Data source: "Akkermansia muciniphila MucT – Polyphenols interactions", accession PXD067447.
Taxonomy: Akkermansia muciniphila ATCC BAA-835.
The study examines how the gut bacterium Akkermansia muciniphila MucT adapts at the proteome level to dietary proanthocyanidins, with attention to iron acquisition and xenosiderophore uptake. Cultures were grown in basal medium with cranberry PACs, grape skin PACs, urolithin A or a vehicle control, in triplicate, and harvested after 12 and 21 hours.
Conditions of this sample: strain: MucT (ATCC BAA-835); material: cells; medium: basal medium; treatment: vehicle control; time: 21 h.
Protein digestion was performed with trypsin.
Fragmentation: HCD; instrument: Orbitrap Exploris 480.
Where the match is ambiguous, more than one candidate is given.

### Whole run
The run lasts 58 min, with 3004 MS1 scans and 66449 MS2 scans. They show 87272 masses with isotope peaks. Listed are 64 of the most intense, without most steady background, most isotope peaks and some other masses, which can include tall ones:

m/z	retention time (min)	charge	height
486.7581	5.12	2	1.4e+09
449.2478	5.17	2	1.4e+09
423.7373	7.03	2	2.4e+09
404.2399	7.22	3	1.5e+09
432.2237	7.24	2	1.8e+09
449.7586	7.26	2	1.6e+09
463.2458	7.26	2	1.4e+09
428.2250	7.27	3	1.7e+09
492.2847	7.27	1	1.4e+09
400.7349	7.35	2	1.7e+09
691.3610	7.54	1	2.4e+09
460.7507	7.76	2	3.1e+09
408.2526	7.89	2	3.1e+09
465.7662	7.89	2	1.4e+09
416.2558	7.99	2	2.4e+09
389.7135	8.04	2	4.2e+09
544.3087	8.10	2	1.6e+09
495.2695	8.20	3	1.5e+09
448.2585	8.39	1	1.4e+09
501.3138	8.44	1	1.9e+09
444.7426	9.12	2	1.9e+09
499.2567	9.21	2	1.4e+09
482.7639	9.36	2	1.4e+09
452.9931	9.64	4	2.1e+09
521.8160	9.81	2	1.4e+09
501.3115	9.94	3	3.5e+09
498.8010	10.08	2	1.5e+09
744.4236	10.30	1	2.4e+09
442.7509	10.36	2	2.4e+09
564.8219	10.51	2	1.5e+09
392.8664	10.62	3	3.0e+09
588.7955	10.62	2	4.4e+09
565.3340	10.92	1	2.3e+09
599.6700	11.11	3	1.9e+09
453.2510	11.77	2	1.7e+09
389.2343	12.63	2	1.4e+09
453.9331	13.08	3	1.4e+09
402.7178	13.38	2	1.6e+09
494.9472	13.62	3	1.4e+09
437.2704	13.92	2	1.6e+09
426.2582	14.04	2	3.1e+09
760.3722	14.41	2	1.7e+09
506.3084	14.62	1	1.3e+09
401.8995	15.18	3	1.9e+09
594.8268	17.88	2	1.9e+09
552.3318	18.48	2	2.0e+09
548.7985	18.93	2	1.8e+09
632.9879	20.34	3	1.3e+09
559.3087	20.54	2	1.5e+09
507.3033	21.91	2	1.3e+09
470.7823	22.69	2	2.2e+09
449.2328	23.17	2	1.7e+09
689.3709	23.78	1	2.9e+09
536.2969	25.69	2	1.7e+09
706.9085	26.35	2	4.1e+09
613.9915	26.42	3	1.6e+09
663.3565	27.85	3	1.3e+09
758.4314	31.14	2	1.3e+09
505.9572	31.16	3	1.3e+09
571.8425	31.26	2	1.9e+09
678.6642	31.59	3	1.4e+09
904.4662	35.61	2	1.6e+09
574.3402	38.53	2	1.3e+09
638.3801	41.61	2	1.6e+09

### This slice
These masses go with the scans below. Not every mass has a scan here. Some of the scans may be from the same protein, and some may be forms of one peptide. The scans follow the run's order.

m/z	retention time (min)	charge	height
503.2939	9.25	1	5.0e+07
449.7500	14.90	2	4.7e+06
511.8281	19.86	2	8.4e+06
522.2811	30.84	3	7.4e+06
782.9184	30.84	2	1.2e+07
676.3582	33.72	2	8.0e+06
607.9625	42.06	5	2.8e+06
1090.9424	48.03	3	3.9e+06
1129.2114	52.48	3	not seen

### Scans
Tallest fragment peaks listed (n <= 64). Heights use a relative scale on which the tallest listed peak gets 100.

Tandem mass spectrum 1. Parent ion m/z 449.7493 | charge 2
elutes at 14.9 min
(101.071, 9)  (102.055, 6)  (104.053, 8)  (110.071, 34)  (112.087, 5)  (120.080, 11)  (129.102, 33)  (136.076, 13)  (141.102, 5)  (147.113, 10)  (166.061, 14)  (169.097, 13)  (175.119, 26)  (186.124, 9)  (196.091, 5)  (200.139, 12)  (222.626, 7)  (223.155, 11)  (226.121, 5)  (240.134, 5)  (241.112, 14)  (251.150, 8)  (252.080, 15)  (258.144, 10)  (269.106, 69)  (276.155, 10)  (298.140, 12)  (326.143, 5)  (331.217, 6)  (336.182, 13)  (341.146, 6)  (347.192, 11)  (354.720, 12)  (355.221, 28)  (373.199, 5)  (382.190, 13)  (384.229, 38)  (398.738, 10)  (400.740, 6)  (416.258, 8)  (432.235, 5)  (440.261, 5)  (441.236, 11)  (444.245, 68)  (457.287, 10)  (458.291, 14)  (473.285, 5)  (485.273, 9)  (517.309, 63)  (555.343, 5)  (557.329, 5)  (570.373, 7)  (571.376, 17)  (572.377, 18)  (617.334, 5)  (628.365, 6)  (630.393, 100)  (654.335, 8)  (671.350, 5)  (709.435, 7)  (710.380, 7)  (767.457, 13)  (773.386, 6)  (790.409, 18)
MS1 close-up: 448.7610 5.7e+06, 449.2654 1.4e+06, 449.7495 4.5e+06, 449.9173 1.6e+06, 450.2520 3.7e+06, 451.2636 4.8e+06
Putative peptide: MHITAGLR
Confidence: very strong
Source protein: Nucleotidyl transferase (Amuc_1919, B2UNL6)
Peak assignments: 175.119 is y1 +R; 416.258 is y4 +AGL; 517.309 is y5 +T; 630.393 is y6 +I; 767.457 is y7 +H; 384.229 is y7 2+; 269.106 is b2 +MH; 382.190 is b3 +I; 241.112 is a2; 441.236 is parent-NH3 2+; 223.155 is int HI-CO; 251.150 is int HI; 104.053 is immonium M; 110.071 is immonium H; 112.087 is immonium R-NH3
Another precursor seems to contribute: LGKYEQAIPAEK (3+, m/z 449.58): 147.113 is y1; 276.155 is y2; 347.192 is y3; 444.245 is y4; 557.329 is y5; 628.365 is y6; 790.409 is b7

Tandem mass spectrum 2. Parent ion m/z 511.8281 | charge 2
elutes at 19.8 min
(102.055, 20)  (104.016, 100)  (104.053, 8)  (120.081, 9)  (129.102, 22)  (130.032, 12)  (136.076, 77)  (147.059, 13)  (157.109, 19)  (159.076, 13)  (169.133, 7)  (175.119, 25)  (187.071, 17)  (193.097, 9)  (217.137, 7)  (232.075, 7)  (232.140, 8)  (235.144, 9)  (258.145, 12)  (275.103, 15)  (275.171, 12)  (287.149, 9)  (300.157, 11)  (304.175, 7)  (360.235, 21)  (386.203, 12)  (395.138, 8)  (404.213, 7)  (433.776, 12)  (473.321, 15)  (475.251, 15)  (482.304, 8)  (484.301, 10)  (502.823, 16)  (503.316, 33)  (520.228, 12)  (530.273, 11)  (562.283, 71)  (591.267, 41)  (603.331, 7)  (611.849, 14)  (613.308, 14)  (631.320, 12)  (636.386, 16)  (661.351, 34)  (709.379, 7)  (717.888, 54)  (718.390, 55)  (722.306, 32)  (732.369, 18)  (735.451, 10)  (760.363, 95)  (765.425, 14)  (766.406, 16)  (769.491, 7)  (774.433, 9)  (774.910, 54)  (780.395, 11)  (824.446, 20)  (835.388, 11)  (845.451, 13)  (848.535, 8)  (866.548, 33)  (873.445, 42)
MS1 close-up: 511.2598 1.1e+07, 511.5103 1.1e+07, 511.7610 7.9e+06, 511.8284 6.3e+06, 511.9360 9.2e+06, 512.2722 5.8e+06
Putative peptide: RPPVTLALR
Confidence: strong
Source protein: Nucleotidyl transferase (Amuc_1919, B2UNL6)
Peak assignments: 175.119 is y1 +R; 769.491 is y7; 866.548 is y8 +P; 433.776 is y8 2+; 735.451 is b7; 848.535 is b8 +L; 157.109 is y1-H2O; 502.823 is parent-H2O 2+; 503.316 is parent-NH3 2+
Another precursor seems to contribute: FRPETELVSAEQK (3+, m/z 511.94): 275.171 is y2; 304.175 is b2; 404.213 is y3; 475.251 is y4; 530.273 is b4; 562.283 is y5; 631.320 is b5; 661.351 is y6; 760.363 is b6; 774.433 is y7; 873.445 is b7

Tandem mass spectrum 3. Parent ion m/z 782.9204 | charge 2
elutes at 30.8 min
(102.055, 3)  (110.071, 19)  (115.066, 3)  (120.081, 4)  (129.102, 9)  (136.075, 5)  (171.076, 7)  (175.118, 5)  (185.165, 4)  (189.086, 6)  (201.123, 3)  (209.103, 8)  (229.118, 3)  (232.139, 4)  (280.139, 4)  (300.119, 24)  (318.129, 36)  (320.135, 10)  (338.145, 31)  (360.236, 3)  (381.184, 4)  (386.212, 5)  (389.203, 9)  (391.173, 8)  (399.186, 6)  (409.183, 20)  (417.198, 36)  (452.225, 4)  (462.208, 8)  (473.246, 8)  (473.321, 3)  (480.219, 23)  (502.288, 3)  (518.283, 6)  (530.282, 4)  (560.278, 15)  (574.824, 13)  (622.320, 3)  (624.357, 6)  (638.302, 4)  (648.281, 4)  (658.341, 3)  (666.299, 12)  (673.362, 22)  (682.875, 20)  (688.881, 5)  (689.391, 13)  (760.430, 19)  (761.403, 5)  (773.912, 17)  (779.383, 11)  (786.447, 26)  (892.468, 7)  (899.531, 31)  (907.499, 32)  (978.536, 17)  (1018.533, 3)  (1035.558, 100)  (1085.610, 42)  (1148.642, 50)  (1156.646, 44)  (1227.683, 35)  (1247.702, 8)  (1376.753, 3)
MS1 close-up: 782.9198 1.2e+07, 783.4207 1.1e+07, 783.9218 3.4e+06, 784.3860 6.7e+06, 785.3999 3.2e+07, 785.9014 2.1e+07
Putative peptide: STEVIGAFASELKGR
Confidence: very strong
Source protein: Dihydroorotate dehydrogenase (quinone) (pyrD, B2UNA2)
Peak assignments: 175.118 is y1 +R; 232.139 is y2 +G; 360.236 is y3 +K; 473.321 is y4 +L; 689.391 is y6 +SE; 760.430 is y7 +A; 907.499 is y8 +F; 978.536 is y9 +A; 1035.558 is y10 +G; 518.283 is y10 2+; 1148.642 is y11 +I; 574.824 is y11 2+; 1247.702 is y12 +V; 624.357 is y12 2+; 1376.753 is y13 +E; 688.881 is y13 2+; 189.086 is b2 +ST; 318.129 is b3 +E; 417.198 is b4 +V; 530.282 is b5 +I; 658.341 is b7 +GA; 1018.533 is y10-NH3; 171.076 is b2-H2O; 300.119 is b3-H2O; 399.186 is b4-H2O; 389.203 is a4; 502.288 is a5; 773.912 is parent-H2O 2+; 201.123 is int EV-CO; 229.118 is int EV; 102.055 is immonium E; 120.081 is immonium F

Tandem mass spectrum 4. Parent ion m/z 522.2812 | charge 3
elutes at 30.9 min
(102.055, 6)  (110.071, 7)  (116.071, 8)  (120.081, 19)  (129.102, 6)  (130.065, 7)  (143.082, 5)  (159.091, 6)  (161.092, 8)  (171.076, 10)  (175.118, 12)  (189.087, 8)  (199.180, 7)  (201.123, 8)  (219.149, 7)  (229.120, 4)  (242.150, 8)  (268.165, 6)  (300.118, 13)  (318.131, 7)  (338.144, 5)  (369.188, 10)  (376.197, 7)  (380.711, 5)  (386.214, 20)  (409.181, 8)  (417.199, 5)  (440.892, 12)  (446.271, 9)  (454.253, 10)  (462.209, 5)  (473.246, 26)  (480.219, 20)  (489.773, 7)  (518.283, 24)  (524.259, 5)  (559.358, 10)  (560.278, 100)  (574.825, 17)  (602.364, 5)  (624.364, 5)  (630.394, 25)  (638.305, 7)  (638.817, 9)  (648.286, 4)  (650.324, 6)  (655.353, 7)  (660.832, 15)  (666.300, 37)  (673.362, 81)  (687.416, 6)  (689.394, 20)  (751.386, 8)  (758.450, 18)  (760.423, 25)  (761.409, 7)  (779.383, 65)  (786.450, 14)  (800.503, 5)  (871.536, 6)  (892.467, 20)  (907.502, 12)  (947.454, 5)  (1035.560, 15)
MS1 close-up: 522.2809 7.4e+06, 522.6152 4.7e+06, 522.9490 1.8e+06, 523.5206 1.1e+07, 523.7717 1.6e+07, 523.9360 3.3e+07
The same neutral mass as scan 3, at another charge and at about the same time. The peaks in common include that scan's y1, y6, y7, y8, y10, y10 2+, y11 2+ and y12 2+.
Putative peptide: STEVIGAFASELKGR
Confidence: very strong
Source protein: Dihydroorotate dehydrogenase (quinone) (pyrD, B2UNA2)
Peak assignments: 175.118 is y1 +R; 602.364 is y5; 689.394 is y6 +S; 760.423 is y7 +A; 907.502 is y8 +F; 454.253 is y8 2+; 489.773 is y9 2+ +A; 1035.560 is y10 +G; 518.283 is y10 2+; 574.825 is y11 2+ +I; 624.364 is y12 2+ +V; 189.087 is b2 +ST; 318.131 is b3 +E; 417.199 is b4 +V; 171.076 is b2-H2O; 300.118 is b3-H2O; 161.092 is a2; 242.150 is int IGA; 102.055 is immonium E; 120.081 is immonium F
Another precursor seems to contribute: EAHAAWLILSSPNR (3+, m/z 522.28): 338.144 is b3; 386.214 is y3; 409.181 is b4; 473.246 is y4; 480.219 is b5; 560.278 is y5; 666.300 is b6; 673.362 is y6; 779.383 is b7; 786.450 is y7; 892.467 is b8

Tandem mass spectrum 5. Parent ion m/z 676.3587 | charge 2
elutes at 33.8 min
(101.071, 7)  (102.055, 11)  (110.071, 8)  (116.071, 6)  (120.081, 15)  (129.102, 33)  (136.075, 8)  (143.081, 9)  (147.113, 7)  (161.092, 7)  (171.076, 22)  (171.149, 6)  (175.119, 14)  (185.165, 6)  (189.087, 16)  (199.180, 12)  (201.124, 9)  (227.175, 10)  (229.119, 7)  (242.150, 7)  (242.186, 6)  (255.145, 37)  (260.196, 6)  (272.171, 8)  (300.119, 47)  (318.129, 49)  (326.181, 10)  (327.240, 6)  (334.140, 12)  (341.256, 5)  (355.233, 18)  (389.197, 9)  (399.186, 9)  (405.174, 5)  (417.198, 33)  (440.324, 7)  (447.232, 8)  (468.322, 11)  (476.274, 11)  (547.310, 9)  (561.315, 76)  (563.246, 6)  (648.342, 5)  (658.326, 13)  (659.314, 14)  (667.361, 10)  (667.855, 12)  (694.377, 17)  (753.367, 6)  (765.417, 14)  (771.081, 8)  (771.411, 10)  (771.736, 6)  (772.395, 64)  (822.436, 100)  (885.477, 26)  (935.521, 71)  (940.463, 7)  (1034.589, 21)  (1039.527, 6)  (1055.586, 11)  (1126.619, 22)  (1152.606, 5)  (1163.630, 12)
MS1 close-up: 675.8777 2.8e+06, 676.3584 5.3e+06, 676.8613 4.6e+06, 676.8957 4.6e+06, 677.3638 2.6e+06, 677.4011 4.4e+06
Compared with scan 4, this peptide measures about 213.12 Da lighter. The peaks in common include that scan's b2, b3 and b4. Shifted by that mass: scan 4's y6 to 476.274 (y4 here), y7 to 547.310 (y5 here), y8 to 694.377 (y6 here), y10 to 822.436 (y8 here).
Putative peptide: STEVIGAFASELK
Confidence: very strong
Source protein: Dihydroorotate dehydrogenase (quinone) (pyrD, B2UNA2)
Peak assignments: 147.113 is y1 +K; 260.196 is y2 +L; 476.274 is y4 +SE; 547.310 is y5 +A; 694.377 is y6 +F; 765.417 is y7 +A; 822.436 is y8 +G; 935.521 is y9 +I; 1034.589 is y10 +V; 1163.630 is y11 +E; 189.087 is b2 +ST; 318.129 is b3 +E; 417.198 is b4 +V; 129.102 is y1-H2O; 242.186 is y2-H2O; 171.076 is b2-H2O; 300.119 is b3-H2O; 399.186 is b4-H2O; 161.092 is a2; 201.124 is int EV-CO; 229.119 is int EV; 242.150 is int IGA; 102.055 is immonium E; 120.081 is immonium F
Another precursor seems to contribute: ILAGIIPIDSGQR (2+, m/z 676.90): 175.119 is y1; 227.175 is b2; 355.233 is b4; 447.232 is y4; 468.322 is b5; 772.395 is y7; 885.477 is y8; 1055.586 is y10; 1126.619 is y11

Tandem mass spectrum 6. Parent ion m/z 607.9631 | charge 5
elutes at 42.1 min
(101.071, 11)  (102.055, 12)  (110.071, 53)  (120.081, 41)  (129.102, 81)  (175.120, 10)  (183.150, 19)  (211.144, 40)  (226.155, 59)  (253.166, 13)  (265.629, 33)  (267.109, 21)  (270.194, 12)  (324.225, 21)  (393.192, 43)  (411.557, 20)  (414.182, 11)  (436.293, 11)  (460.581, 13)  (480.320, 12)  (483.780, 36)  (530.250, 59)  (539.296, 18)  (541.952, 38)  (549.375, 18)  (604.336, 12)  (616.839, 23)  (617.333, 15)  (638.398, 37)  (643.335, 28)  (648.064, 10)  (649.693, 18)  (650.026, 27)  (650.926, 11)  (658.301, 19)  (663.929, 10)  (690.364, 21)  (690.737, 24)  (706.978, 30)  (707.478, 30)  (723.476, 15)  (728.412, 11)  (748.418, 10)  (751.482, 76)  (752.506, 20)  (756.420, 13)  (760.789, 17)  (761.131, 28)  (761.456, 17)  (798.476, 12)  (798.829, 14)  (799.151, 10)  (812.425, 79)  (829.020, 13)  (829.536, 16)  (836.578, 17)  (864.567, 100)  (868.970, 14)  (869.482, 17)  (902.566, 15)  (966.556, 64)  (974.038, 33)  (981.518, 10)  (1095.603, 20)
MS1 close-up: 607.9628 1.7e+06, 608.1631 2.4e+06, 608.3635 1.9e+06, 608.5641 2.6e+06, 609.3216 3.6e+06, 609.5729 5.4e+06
Putative peptide: LRPLTGILPKPLIPFFHEPLILHSMR
Confidence: very strong
Source protein: Nucleotidyl transferase (Amuc_1919, B2UNL6)
Peak assignments: 175.120 is y1 +R; 393.192 is y3 +SM; 530.250 is y4 +H; 265.629 is y4 2+; 643.335 is y5 +L; 756.420 is y6 +I; 966.556 is y8 +PL; 483.780 is y8 2+; 1095.603 is y9 +E; 616.839 is y10 2+ +H; 411.557 is y10 3+; 690.364 is y11 2+ +F; 460.581 is y11 3+; 812.425 is y13 2+ +PF; 541.952 is y13 3+; 868.970 is y14 2+ +I; 974.038 is y16 2+ +PL; 649.693 is y16 3+; 270.194 is b2 +LR; 638.398 is b6; 751.482 is b7 +I; 864.567 is b8 +L; 706.978 is b13 2+; 902.566 is b16 2+ +PFF; 760.789 is b20 3+; 539.296 is y9-H2O 2+; 253.166 is b2-NH3; 183.150 is int PL-CO; 211.144 is int PL; 226.155 is int PK; 267.109 is int HE; 324.225 is int ILP; 436.293 is int LPKP; 549.375 is int PKPLI; 658.301 is int PFFHE; 102.055 is immonium E; 110.071 is immonium H; 120.081 is immonium F; 650.026 is y16 3+ isotope; 707.478 is b13 2+ isotope

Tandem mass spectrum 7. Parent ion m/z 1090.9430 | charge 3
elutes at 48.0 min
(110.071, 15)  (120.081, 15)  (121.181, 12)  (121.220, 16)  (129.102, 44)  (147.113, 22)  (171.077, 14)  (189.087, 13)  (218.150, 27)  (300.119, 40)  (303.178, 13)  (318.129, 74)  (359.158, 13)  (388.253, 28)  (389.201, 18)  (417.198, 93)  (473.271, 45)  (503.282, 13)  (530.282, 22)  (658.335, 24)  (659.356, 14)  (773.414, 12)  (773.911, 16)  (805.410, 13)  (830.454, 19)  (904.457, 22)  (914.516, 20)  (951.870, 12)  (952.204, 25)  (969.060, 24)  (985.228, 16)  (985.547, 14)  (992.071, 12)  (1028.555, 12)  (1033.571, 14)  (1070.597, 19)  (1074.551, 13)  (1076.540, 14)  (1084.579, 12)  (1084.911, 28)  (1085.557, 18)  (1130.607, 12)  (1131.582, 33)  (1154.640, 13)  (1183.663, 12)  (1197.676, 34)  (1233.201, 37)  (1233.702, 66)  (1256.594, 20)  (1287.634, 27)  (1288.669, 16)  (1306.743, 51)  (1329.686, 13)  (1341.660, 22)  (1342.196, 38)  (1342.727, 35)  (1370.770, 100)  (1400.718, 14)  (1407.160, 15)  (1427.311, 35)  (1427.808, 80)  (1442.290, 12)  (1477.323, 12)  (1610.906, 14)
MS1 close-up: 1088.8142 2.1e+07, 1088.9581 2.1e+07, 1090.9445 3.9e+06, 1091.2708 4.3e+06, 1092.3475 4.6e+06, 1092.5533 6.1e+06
Putative peptide: STEVIGAFASELKGRIPIIGVGGIMNGVDAVAK with an M+1 precursor
Confidence: very strong
Source protein: Dihydroorotate dehydrogenase (quinone) (pyrD, B2UNA2)
Peak assignments: 147.113 is y1 +K; 218.150 is y2 +A; 388.253 is y4 +AV; 503.282 is y5 +D; 773.414 is y8 +NGV; 904.457 is y9 +M; 1074.551 is y11 +GI; 1131.582 is y12 +G; 1610.906 is y17; 969.060 is y20 2+ +GRI; 1197.676 is y24 2+; 1233.201 is y25 2+ +A; 1306.743 is y26 2+ +F; 1370.770 is y28 2+ +GA; 1427.311 is y29 2+ +I; 189.087 is b2 +ST; 318.129 is b3 +E; 417.198 is b4 +V; 530.282 is b5 +I; 658.335 is b7 +GA; 805.410 is b8 +F; 773.911 is b15 2+; 830.454 is b16 2+ +I; 992.071 is b19 2+ +PII; 1183.663 is b24 2+; 129.102 is y1-H2O; 171.077 is b2-H2O; 300.119 is b3-H2O; 389.201 is a4; 1084.579 is parent-H2O 3+; 1084.911 is parent-NH3 3+; 120.081 is immonium F; 1233.702 is y25 2+ isotope; 1427.808 is y29 2+ isotope

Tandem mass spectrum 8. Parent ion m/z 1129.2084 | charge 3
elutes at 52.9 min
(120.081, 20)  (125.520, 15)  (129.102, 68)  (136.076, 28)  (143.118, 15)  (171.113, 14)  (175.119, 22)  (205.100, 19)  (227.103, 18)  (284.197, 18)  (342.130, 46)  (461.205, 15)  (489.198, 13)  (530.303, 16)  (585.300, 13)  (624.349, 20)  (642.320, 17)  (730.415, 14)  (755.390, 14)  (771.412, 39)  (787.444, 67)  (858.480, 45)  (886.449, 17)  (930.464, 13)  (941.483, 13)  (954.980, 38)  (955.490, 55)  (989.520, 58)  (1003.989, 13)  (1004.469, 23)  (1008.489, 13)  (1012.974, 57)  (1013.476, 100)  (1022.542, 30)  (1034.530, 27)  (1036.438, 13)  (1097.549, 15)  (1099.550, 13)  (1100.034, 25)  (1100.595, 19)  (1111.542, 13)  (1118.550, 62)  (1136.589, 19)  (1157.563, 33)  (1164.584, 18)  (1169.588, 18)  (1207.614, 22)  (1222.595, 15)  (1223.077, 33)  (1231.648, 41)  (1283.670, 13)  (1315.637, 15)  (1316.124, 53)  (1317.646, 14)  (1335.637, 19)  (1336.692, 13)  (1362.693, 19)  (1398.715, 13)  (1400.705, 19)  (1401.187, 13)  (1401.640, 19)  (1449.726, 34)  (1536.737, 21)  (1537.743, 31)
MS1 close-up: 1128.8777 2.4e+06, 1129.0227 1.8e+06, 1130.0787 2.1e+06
Putative peptide: GILADDGLWMDMGTPEAYLQ(+0.98)AHLDFPSPAPR
Confidence: strong
Next best: GILADDGLWMDMGTPEAYLQAHLDFPSPAPR with an M+1 precursor, very weak
The extra dalton could be deamidation or an isotope peak.
Source protein: Nucleotidyl transferase (Amuc_1919, B2UNL6)
Peak assignments for the first candidate: 175.119 is y1 +R; 624.349 is y6; 771.412 is y7 +F; 886.449 is y8 +D; 1136.589 is y10 +HL; 1207.614 is y11 +A; 1449.726 is y13 +LQ(+0.98); 955.490 is y17 2+; 1034.530 is y19 2+ +GT; 1100.034 is y20 2+ +M; 1157.563 is y21 2+ +D; 1223.077 is y22 2+ +M; 1316.124 is y23 2+ +W; 171.113 is b2 +GI; 284.197 is b3 +L; 642.320 is b7; 755.390 is b8 +L; 941.483 is b9 +W; 143.118 is a2; 461.205 is int PEAY; 120.081 is immonium F; 136.076 is immonium Y

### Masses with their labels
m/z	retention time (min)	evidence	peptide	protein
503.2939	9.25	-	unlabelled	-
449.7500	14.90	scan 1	MHITAGLR	Nucleotidyl transferase (B2UNL6)
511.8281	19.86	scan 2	RPPVTLALR	Nucleotidyl transferase (B2UNL6)
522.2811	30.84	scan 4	STEVIGAFASELKGR	pyrD
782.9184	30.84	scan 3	STEVIGAFASELKGR	pyrD
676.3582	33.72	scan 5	STEVIGAFASELK	pyrD
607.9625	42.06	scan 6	LRPLTGILPKPLIPFFHEPLILHSMR	Nucleotidyl transferase (B2UNL6)
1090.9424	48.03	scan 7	STEVIGAFASELKGRIPIIGVGGIMNGVDAVAK with an M+1 precursor	pyrD
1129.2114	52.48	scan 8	GILADDGLWMDMGTPEAYLQ(+0.98)AHLDFPSPAPR	Nucleotidyl transferase (B2UNL6)

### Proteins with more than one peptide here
- Scans 1, 2, 6 and 8: 4 peptides of Nucleotidyl transferase (Amuc_1919, B2UNL6). These scans cover residues 1-8, 23-48, 135-143 and 213-243 of its 303 residues.
- Scans 3, 4, 5 and 7: 3 peptides of Dihydroorotate dehydrogenase (quinone) (pyrD, B2UNA2). These scans cover residues 279-311 of its 348 residues.